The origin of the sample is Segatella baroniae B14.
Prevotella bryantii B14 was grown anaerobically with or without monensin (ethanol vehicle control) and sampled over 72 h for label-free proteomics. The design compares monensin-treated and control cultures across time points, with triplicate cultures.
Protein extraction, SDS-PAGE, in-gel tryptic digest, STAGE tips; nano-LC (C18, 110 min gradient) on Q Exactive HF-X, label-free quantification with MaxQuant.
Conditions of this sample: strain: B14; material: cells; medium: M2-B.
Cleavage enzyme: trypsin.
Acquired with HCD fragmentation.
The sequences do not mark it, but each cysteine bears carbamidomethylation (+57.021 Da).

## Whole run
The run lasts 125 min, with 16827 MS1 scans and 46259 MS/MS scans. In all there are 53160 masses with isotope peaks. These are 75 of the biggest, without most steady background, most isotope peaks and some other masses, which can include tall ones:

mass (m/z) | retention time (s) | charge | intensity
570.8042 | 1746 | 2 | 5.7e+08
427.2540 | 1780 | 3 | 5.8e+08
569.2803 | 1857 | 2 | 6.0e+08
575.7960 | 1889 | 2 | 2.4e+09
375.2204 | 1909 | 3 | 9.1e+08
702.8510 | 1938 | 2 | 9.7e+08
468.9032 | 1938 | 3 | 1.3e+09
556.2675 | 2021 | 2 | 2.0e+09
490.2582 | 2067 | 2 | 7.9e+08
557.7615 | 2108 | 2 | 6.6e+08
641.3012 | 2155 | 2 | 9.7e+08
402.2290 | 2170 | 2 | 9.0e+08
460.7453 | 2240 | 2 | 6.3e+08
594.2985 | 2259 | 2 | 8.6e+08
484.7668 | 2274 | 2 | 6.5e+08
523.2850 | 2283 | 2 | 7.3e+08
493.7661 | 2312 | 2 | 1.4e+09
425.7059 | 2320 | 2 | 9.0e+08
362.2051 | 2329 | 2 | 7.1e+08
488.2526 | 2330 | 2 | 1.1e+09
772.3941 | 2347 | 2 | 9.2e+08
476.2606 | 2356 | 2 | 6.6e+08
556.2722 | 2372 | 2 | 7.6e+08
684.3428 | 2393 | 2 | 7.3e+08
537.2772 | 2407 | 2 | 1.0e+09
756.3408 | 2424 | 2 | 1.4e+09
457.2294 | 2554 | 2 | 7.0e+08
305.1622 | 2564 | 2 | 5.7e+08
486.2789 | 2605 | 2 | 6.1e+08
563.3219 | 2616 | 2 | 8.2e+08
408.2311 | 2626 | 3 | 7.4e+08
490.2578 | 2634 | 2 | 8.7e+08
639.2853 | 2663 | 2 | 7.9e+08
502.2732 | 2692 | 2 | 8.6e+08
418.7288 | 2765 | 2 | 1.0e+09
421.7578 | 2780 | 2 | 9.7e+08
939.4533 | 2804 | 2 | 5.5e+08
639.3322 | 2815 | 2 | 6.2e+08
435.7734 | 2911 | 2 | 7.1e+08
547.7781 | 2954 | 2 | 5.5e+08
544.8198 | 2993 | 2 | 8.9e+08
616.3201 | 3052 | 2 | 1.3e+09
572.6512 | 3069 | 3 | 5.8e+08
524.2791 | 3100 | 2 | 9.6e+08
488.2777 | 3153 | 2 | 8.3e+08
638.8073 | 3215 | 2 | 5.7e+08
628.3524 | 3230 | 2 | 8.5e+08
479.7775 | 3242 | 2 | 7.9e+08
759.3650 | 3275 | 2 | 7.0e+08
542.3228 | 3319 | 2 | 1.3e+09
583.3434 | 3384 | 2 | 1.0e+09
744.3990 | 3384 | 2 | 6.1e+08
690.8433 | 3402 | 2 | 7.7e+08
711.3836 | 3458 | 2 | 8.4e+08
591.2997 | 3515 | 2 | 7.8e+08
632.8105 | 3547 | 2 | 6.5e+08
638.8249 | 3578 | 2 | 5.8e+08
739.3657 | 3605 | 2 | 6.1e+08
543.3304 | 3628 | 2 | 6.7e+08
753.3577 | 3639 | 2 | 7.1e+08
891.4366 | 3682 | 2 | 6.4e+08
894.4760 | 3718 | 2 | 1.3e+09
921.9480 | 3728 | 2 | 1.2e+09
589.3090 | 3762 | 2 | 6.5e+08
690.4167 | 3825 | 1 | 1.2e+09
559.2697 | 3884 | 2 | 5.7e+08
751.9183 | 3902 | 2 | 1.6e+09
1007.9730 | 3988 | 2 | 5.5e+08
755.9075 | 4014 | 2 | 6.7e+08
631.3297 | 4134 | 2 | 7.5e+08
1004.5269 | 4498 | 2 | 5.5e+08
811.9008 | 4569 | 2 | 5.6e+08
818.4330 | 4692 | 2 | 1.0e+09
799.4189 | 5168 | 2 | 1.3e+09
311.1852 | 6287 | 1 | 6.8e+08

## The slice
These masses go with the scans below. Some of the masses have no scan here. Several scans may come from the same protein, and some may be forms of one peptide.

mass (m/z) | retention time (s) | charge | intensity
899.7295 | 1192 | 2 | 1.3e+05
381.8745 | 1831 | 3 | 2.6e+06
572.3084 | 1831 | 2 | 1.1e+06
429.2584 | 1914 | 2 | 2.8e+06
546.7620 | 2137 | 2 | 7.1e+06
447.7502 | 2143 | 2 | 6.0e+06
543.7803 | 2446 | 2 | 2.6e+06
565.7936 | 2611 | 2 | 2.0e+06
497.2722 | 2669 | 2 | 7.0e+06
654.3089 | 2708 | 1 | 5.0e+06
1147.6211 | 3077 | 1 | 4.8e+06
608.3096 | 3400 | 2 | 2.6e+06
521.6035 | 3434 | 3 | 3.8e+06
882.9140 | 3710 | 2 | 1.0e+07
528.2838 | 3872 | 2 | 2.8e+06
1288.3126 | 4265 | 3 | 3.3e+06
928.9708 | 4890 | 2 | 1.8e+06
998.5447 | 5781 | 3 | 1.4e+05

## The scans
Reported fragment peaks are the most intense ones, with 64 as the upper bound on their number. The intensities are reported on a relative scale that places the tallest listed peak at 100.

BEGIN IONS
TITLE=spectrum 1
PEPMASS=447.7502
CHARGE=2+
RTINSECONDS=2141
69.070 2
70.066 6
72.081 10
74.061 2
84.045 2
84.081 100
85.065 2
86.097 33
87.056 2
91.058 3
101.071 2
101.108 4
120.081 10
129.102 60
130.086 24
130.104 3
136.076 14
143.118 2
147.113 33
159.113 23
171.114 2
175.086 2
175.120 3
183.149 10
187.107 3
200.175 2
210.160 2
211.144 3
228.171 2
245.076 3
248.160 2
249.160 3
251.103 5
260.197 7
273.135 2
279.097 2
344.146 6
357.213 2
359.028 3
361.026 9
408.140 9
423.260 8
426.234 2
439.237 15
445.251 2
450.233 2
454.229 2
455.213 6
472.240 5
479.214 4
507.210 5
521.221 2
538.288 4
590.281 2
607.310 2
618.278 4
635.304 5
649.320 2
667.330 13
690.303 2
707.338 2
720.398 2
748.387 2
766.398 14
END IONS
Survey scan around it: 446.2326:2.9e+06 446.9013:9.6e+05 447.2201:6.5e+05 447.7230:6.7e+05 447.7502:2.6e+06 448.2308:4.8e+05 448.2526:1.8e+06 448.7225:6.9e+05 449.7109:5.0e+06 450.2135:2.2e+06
Match: KVEDYIK
Conf.: firm, 99%
From: ATP synthase gamma chain (atpG, D8DY96, Segatella baroniae)
Assigned peaks:
ion	m/z
imm. V	72.081
imm. E-18	84.045
imm. K-17	84.081
imm. L/I	86.097
a1	101.108
y1-18	129.102
y1-17	130.086
y1-18 isotope	130.104
imm. Y	136.076
y1	147.113
a2	200.175
b2-18	210.160
b2-17	211.144
b2	228.171
internal-ED	245.076
internal-DY-28	251.103
y2	260.197
internal-DY	279.097
internal-VED	344.146
b3	357.213
internal-EDY	408.140
y3	423.260
parent-17^2+	439.237
b4-18	454.229
b4-17	455.213
b4	472.240
internal-VEDY	507.210
internal-EDYI	521.221
y4	538.288
a5	607.310
b5-17	618.278
b5	635.304
y5-18	649.320
y5	667.330
a6	720.398
b6	748.387
y6	766.398

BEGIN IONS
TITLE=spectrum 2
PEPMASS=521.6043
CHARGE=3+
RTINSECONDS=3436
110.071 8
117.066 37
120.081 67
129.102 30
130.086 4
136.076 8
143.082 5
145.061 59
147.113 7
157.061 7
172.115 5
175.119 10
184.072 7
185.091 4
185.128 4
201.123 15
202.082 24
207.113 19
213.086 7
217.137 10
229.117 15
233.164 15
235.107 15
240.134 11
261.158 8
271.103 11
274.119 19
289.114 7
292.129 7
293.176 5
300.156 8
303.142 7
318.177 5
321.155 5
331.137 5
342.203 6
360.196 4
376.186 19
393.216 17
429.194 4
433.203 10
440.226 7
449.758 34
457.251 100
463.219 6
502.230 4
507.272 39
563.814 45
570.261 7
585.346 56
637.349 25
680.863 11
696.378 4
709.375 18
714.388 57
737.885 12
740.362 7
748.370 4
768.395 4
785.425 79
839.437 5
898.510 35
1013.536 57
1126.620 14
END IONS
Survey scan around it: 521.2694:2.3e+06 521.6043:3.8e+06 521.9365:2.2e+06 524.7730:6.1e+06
Match: SGGSFLDLAEKPNAR selected as M+1
Conf.: firm, 99%
From: ATP synthase gamma chain (atpG, D8DY96, Segatella baroniae)
Assigned peaks:
ion	m/z
a2	117.066
imm. F	120.081
b2	145.061
y1	175.119
b3-18	184.072
internal-LA	185.128
internal-LD-28	201.123
b3	202.082
internal-SF-28	207.113
internal-LD	229.117
internal-FL-28	233.164
internal-SF	235.107
internal-FL	261.158
b4-18	271.103
internal-GSF-18	274.119
b4	289.114
internal-GSF	292.129
y5^2+	293.176
internal-DLA	300.156
internal-LDL	342.203
y3	360.196
internal-FLD	376.186
y7^2+	393.216
internal-DLAE	429.194
y4-17	440.226
y8^2+	449.758
y4	457.251
internal-SFLD	463.219
y9^2+	507.272
y10^2+	563.814
y5	585.346
y11^2+	637.349
y12^2+	680.863
y6-18	696.378
y13^2+	709.375
y6	714.388
y14^2+	737.885
y7-17	768.395
y7	785.425
y8	898.510
y9	1013.536
y10	1126.620

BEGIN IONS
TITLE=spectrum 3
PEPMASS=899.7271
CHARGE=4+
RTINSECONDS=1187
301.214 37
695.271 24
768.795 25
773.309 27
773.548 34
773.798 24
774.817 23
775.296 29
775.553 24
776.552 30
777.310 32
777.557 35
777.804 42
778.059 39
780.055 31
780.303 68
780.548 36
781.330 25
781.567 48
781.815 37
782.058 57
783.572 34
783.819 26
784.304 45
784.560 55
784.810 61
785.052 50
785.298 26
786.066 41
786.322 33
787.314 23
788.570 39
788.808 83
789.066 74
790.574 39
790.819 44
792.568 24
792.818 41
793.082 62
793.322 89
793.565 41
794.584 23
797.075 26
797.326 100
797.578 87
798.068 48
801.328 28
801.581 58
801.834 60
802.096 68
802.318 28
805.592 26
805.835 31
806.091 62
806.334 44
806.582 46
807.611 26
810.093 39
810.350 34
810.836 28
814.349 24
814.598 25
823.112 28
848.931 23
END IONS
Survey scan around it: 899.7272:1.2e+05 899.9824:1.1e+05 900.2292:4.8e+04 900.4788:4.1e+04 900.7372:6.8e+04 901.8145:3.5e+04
Match: none found

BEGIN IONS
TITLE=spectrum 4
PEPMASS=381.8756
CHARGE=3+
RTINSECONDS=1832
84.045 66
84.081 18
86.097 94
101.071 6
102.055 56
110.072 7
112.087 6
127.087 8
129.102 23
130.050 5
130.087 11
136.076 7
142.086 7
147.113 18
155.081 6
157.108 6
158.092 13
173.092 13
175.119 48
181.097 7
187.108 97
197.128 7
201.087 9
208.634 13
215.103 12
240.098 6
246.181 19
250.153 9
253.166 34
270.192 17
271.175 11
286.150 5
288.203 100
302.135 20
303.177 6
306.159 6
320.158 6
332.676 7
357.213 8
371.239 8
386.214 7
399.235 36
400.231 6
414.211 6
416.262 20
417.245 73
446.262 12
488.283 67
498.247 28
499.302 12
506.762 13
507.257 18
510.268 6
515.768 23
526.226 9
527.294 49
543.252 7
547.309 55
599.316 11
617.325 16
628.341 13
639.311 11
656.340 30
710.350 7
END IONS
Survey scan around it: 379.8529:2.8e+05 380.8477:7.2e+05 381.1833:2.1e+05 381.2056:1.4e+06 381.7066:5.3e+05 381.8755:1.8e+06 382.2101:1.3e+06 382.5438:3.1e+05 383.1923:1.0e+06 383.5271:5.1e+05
Match: IREQEAELR
Conf.: firm, 99%
From: Putative peptidase, M23/M37 family (PBR_2358, D8DU83, Segatella baroniae)
Assigned peaks:
ion	m/z
imm. E-18	84.045
imm. L/I	86.097
imm. Q	101.071
imm. E	102.055
imm. R-17	112.087
b2-17^2+	127.087
y1-18	157.108
y1-17	158.092
internal-EA-28	173.092
y1	175.119
internal-EA	201.087
b2-17	253.166
b2	270.192
y2-17	271.175
internal-RE	286.150
y2	288.203
b5-17^2+	320.158
a3	371.239
b3	399.235
internal-REQ	414.211
y3	417.245
y4	488.283
a4	499.302
y8-18^2+	506.762
y8-17^2+	507.257
b4-17	510.268
y8^2+	515.768
b4	527.294
internal-REQE	543.252
y5-18	599.316
y5	617.325
a5	628.341
b5-17	639.311
b5	656.340
b6-17	710.350

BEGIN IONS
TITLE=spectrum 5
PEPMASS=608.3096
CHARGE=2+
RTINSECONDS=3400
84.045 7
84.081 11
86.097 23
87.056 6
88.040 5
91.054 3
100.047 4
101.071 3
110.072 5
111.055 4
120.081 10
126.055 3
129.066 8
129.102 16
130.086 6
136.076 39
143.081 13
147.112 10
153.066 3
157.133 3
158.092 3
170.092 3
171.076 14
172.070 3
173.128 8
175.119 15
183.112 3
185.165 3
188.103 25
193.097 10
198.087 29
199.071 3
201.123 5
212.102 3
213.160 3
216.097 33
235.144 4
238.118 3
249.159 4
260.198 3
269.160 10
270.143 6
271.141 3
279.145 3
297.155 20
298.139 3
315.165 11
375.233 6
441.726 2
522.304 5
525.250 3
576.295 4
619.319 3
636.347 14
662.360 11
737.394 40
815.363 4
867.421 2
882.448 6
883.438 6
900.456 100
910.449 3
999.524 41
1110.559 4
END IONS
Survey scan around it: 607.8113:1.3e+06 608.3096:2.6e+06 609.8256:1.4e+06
Match: NTVYTNFSIR selected as M+1
Conf.: firm, 99%
From: Putative peptidase, M23/M37 family (PBR_2358, D8DU83, Segatella baroniae)
Assigned peaks:
ion	m/z
imm. L/I	86.097
a1	87.056
imm. F	120.081
imm. Y	136.076
y1-17	158.092
internal-TV-28	173.128
y1	175.119
internal-TV-18	183.112
a2	188.103
b2-18	198.087
b2-17	199.071
internal-TV	201.123
b2	216.097
b3-18	297.155
b3-17	298.139
b3	315.165
y3	375.233
y7-18^2+	441.726
y4	522.304
y5-17	619.319
y5	636.347
y6	737.394
y7-18	882.448
y7	900.456
y8	999.524

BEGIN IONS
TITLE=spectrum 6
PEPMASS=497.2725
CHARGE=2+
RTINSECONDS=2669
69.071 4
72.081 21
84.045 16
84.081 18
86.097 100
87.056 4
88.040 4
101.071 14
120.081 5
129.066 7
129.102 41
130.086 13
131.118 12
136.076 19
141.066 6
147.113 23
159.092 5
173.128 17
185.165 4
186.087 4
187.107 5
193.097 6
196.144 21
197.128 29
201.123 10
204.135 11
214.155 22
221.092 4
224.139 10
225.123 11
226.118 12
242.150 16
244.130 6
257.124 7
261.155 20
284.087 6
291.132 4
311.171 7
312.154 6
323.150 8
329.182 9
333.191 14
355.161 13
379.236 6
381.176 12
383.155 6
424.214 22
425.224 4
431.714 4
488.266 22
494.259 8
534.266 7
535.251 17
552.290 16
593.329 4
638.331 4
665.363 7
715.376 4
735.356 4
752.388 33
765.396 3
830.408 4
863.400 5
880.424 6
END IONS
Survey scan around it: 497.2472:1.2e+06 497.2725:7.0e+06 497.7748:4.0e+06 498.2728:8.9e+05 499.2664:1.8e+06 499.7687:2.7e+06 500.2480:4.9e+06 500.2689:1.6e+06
Match: QLSLQYNK
Conf.: firm, 99%
From: ATP synthase gamma chain (atpG, D8DY96, Segatella baroniae)
Assigned peaks:
ion	m/z
imm. Q-17	84.045
imm. K-17	84.081
imm. L/I	86.097
imm. N	87.056
a1	101.071
y1-18	129.102
y1-17	130.086
imm. Y	136.076
y1	147.113
internal-LS-28	173.128
internal-LS	201.123
a2	214.155
b2-18	224.139
b2-17	225.123
b2	242.150
y2-17	244.130
y2	261.155
b3-18	311.171
b3-17	312.154
b3	329.182
y3	424.214
parent-18^2+	488.266
y4-18	534.266
y4-17	535.251
y5	665.363
b6-18	715.376
y6	752.388
b7-17	830.408

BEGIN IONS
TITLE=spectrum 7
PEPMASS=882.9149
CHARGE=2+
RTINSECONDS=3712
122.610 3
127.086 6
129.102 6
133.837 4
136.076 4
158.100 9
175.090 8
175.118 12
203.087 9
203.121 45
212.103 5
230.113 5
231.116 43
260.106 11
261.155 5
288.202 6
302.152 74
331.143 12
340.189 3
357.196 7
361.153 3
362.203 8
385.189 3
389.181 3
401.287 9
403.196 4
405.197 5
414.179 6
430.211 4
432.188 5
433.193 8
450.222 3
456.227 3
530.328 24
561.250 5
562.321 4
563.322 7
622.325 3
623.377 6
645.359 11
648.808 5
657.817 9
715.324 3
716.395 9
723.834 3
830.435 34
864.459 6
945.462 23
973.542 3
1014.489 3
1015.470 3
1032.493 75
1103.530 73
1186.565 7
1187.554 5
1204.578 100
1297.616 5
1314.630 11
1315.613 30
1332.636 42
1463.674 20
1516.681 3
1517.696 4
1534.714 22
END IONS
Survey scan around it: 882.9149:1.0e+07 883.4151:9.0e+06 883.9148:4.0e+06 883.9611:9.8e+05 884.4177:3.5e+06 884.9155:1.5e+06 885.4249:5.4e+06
Match: MVAMQTASDNADELLR
Conf.: firm, 99%
From: ATP synthase gamma chain (atpG, D8DY96, Segatella baroniae)
Assigned peaks:
ion	m/z
y1	175.118
a2	203.121
internal-QT-18	212.103
internal-QT	230.113
b2	231.116
internal-MQ	260.106
y2	288.202
b3	302.152
internal-AMQ	331.143
internal-MQT	361.153
y3	401.287
a4	405.197
internal-VAMQ	430.211
internal-AMQT	432.188
b4	433.193
y4	530.328
b5	561.250
y5	645.359
y12-18^2+	657.817
b7-18	715.324
y6	716.395
y13-17^2+	723.834
y7	830.435
y8	945.462
y9-18	1014.489
y9-17	1015.470
y9	1032.493
y10	1103.530
y11-18	1186.565
y11-17	1187.554
y11	1204.578
y12-18	1314.630
y12-17	1315.613
y12	1332.636
y13	1463.674
y14-17	1517.696
y14	1534.714

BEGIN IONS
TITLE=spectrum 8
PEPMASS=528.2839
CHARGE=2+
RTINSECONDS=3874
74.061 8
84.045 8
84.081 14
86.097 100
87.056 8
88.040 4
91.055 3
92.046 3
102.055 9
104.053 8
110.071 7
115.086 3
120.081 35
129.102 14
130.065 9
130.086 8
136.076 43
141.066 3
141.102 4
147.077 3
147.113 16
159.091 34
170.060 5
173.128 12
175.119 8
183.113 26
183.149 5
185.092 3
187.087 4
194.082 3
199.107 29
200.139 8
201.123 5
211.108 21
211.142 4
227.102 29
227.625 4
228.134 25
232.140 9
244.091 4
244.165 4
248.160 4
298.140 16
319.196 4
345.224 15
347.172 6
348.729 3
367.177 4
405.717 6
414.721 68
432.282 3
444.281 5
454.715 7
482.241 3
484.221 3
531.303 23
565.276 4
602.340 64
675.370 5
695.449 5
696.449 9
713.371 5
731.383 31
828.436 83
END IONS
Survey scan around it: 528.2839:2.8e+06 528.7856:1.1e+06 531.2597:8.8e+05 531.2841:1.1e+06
Match: LNPEAWLGR
Conf.: firm, 99%
From: Putative peptidase, M23/M37 family (PBR_2358, D8DU83, Segatella baroniae)
Assigned peaks:
ion	m/z
imm. E-18	84.045
imm. L/I	86.097
imm. N	87.056
imm. E	102.055
imm. W	159.091
y1	175.119
internal-PE-28	199.107
a2	200.139
b2-17	211.108
internal-PE	227.102
b2	228.134
y2	232.140
internal-PEA	298.140
y3	345.224
y7-18^2+	405.717
y7^2+	414.721
internal-PEAW	484.221
y4	531.303
y5	602.340
y6-18	713.371
y6	731.383
y7	828.436

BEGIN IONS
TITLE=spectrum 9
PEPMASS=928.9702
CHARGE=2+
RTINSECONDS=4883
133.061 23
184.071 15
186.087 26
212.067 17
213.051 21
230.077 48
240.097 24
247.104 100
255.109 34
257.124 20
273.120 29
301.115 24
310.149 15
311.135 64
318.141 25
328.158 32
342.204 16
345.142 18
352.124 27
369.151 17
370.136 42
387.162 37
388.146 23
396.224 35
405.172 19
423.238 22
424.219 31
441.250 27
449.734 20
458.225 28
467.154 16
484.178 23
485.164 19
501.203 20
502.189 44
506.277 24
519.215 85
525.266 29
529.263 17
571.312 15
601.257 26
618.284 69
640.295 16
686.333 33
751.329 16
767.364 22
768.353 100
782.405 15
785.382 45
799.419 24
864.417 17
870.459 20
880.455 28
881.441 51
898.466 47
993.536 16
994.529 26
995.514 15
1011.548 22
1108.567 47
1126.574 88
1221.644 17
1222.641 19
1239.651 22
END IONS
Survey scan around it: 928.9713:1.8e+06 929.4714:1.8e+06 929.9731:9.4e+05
Match: QQAITNELLDIVGGSANN
Conf.: firm, 99%
From: ATP synthase gamma chain (atpG, D8DY96, Segatella baroniae)
Assigned peaks:
ion	m/z
y1	133.061
internal-AN	186.087
y2-17	230.077
b2-17	240.097
y2	247.104
internal-SAN-18	255.109
b2	257.124
internal-SAN	273.120
y3-17	301.115
b3-18	310.149
b3-17	311.135
y3	318.141
b3	328.158
internal-LLD	342.204
internal-TNE	345.142
y4-18	387.162
y4-17	388.146
y4	405.172
b4-18	423.238
b4-17	424.219
b4	441.250
internal-ITNE	458.225
y6-18	501.203
y6-17	502.189
y6	519.215
b5-17	525.266
y7-17	601.257
y7	618.284
b7-18	767.364
b7-17	768.353
b7	785.382
b8-18	880.455
b8-17	881.441
b8	898.466
b9-18	993.536
b9-17	994.529
b9	1011.548
b10-18	1108.567
b10	1126.574
b11-18	1221.644
b11-17	1222.641
b11	1239.651

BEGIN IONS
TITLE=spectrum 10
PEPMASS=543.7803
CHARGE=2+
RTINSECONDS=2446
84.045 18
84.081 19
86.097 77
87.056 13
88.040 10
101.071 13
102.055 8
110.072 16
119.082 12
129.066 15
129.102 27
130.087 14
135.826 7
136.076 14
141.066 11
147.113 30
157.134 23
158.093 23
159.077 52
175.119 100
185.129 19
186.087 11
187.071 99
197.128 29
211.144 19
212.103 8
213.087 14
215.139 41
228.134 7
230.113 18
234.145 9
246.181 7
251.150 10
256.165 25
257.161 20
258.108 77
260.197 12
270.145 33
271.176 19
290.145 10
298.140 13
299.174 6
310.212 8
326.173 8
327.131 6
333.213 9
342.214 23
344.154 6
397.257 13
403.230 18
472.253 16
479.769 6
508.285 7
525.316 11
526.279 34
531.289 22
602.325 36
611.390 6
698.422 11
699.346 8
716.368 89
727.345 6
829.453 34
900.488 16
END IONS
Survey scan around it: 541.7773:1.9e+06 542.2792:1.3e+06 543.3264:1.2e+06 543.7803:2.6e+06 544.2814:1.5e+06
Match: DAALNAQIDR
Conf.: firm, 99%
From: Putative peptidase, M23/M37 family (PBR_2358, D8DU83, Segatella baroniae)
Assigned peaks:
ion	m/z
imm. Q-17	84.045
imm. L/I	86.097
imm. N	87.056
a1	88.040
imm. Q	101.071
internal-AL-28	157.134
y1-17	158.093
a2	159.077
y1	175.119
internal-AL	185.129
internal-NA	186.087
b2	187.071
internal-LN	228.134
a3	230.113
internal-AAL	256.165
b3	258.108
y2	290.145
internal-ALN	299.174
y3	403.230
y4	531.289
y5	602.325
y6-17	699.346
y6	716.368
y7	829.453
y8	900.488

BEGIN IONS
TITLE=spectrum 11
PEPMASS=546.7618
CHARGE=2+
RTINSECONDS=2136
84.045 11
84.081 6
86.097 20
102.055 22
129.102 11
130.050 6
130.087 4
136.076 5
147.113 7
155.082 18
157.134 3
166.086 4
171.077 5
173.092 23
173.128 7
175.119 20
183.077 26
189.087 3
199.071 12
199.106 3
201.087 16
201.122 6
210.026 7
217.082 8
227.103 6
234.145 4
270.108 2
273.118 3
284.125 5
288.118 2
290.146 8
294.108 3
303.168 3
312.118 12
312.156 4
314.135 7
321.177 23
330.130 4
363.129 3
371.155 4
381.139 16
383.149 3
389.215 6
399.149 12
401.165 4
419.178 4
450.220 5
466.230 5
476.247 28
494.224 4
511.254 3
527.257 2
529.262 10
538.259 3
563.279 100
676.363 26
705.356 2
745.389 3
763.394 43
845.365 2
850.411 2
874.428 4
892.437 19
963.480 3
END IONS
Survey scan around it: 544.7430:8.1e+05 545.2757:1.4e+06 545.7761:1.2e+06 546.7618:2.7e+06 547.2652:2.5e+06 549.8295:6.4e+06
Match: EAESLSSVDR
Conf.: firm, 99%
From: Putative peptidase, M23/M37 family (PBR_2358, D8DU83, Segatella baroniae)
Assigned peaks:
ion	m/z
imm. E-18	84.045
imm. L/I	86.097
a1	102.055
a2	173.092
internal-SL-28	173.128
y1	175.119
b2-18	183.077
internal-ES-28	189.087
internal-ES-18	199.071
b2	201.087
internal-SL	201.122
internal-ES	217.082
internal-AES-18	270.108
y2-17	273.118
internal-AES	288.118
y2	290.146
b3-18	312.118
b3	330.130
y3	389.215
b4-18	399.149
y4	476.247
y5	563.279
y6	676.363
y7-18	745.389
y7	763.394
y8-18	874.428
y8	892.437
y9	963.480

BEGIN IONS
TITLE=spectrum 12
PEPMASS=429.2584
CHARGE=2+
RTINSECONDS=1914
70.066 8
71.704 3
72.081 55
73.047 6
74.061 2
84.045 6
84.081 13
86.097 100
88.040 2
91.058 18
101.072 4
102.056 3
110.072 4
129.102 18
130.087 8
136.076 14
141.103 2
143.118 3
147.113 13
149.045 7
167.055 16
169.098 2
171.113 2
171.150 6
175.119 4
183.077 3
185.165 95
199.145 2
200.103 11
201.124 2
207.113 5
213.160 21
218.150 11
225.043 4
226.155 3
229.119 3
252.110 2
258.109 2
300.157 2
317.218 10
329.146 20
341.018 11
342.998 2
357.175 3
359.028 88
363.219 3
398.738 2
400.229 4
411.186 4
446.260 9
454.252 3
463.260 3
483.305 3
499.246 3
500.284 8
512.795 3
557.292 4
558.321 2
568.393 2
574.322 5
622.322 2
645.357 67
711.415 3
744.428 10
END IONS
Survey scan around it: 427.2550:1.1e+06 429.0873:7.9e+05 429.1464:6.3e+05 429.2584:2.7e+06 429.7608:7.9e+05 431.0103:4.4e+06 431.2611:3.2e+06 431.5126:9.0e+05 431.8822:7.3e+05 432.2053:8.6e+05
Match: LVAQEVAK
Conf.: firm, 99%
From: Putative peptidase, M23/M37 family (PBR_2358, D8DU83, Segatella baroniae)
Assigned peaks:
ion	m/z
imm. V	72.081
imm. E-18	84.045
imm. K-17	84.081
imm. L/I	86.097
imm. Q	101.072
imm. E	102.056
y1-18	129.102
y1-17	130.087
internal-VA-28	143.118
y1	147.113
internal-VA	171.113
a2	185.165
internal-AQ	200.103
y2-17	201.124
b2	213.160
y2	218.150
internal-EV	229.119
internal-QE	258.109
internal-EVA	300.157
y3	317.218
internal-AQE	329.146
internal-QEV	357.175
y4	446.260
y5-17	557.292
y5	574.322
y6	645.357
y7	744.428

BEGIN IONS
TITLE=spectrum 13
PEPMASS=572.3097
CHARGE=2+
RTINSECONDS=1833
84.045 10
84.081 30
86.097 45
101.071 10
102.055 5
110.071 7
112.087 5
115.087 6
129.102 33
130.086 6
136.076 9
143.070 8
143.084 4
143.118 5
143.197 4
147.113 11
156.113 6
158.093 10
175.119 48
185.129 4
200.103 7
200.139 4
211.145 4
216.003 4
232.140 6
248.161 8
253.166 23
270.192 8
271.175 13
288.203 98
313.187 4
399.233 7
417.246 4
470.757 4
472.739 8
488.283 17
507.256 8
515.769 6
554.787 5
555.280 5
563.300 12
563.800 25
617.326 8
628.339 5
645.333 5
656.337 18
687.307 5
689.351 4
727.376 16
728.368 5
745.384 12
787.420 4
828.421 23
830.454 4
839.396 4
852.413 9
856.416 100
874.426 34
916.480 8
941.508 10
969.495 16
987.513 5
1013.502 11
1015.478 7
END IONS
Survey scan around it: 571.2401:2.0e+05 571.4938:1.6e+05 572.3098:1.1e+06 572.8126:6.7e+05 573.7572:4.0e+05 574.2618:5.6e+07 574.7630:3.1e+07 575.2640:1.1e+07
The same neutral mass as scan 4, in a different charge state and at about the same time. Shared peaks include scan 4's b3, b5, y1, y2, y3, y4, y5 and y8^2+.
Match: IREQEAELR
Conf.: firm, 99%
From: Putative peptidase, M23/M37 family (PBR_2358, D8DU83, Segatella baroniae)
Assigned peaks:
ion	m/z
imm. E-18	84.045
imm. L/I	86.097
imm. Q	101.071
imm. E	102.055
imm. R-17	112.087
y1-17	158.093
y1	175.119
b2-17	253.166
b2	270.192
y2-17	271.175
y2	288.203
b3	399.233
y3	417.246
y4	488.283
y8-17^2+	507.256
y8^2+	515.769
parent-18^2+	563.300
parent-17^2+	563.800
y5	617.326
a5	628.339
b5	656.337
b6	727.376
y6	745.384
a7	828.421
b7-17	839.396
b7	856.416
y7	874.426
a8	941.508
b8	969.495
y8-17	1013.502

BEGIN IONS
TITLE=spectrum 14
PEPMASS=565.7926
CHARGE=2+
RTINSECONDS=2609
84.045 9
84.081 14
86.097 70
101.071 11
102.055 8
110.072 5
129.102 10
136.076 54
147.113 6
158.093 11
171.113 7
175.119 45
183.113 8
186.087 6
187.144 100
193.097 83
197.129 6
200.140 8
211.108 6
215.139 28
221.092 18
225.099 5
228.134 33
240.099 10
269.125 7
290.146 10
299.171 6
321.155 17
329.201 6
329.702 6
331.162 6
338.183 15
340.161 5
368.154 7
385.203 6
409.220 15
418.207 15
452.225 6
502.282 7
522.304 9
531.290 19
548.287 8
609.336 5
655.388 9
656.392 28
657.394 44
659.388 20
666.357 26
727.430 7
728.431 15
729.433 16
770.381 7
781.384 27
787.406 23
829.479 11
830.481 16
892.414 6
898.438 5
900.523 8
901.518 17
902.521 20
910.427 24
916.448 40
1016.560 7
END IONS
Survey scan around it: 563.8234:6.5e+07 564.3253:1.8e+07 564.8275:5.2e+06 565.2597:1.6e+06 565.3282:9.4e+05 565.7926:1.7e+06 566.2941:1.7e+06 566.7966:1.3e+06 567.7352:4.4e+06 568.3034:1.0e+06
Match: TLEQQLQDR
Conf.: firm, 99%
From: Putative peptidase, M23/M37 family (PBR_2358, D8DU83, Segatella baroniae)
Assigned peaks:
ion	m/z
imm. E-18	84.045
imm. L/I	86.097
imm. Q	101.071
imm. E	102.055
y1-17	158.093
y1	175.119
a2	187.144
b2-18	197.129
b2	215.139
y2	290.146
y6-18^2+	385.203
y3	418.207
y4	531.290
y6-17	770.381
y6	787.406
y7-18	898.438
y7	916.448

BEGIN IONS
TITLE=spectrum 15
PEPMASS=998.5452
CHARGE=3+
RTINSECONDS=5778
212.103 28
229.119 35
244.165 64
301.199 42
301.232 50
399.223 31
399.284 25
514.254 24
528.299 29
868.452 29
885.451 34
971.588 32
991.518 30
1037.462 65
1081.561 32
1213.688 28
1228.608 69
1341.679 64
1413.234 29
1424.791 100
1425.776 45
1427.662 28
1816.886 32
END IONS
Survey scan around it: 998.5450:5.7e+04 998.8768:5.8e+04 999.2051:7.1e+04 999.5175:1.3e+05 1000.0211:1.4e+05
Match: VEAVKPLNDDFIVEPNLESVLDSLIPK
Conf.: good, 90%
From: ATP synthase gamma chain (atpG, D8DY96, Segatella baroniae)
Assigned peaks:
ion	m/z
internal-PN	212.103
b2	229.119
y2	244.165
b4	399.223
y9	971.588
b10	1081.561
y11	1213.688
b11	1228.608
b12	1341.679
y13	1424.791

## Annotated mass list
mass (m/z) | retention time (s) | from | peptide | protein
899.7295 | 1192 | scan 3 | not assigned | -
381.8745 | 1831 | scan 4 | IREQEAELR | Putative peptidase, M23/M37 family (D8DU83)
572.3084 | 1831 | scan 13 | IREQEAELR | Putative peptidase, M23/M37 family (D8DU83)
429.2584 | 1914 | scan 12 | LVAQEVAK | Putative peptidase, M23/M37 family (D8DU83)
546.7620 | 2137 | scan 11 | EAESLSSVDR | Putative peptidase, M23/M37 family (D8DU83)
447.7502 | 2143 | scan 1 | KVEDYIK | atpG
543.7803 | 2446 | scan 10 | DAALNAQIDR | Putative peptidase, M23/M37 family (D8DU83)
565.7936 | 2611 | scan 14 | TLEQQLQDR | Putative peptidase, M23/M37 family (D8DU83)
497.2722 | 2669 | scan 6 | QLSLQYNK | atpG
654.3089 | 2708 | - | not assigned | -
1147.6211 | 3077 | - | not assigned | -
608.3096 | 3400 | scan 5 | NTVYTNFSIR selected as M+1 | Putative peptidase, M23/M37 family (D8DU83)
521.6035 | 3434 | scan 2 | SGGSFLDLAEKPNAR selected as M+1 | atpG
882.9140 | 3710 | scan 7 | MVAMQTASDNADELLR | atpG
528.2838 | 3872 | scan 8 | LNPEAWLGR | Putative peptidase, M23/M37 family (D8DU83)
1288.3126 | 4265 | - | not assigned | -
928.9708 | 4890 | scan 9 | QQAITNELLDIVGGSANN | atpG
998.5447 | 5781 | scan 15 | VEAVKPLNDDFIVEPNLESVLDSLIPK | atpG

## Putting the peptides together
- Scans 1, 2, 6, 7, 9 and 15: 6 peptides of ATP synthase gamma chain (atpG, D8DY96, Segatella baroniae). These scans cover residues 123-129, 135-149, 232-258, 280-303 and 306-323 of its 323 residues.
- Scans 4, 5, 8, 10, 11, 12, 13 and 14: 7 peptides of Putative peptidase, M23/M37 family (PBR_2358, D8DU83, Segatella baroniae). These scans cover residues 44-53, 66-74, 124-132, 253-270, 406-415 and 541-549 of its 549 residues.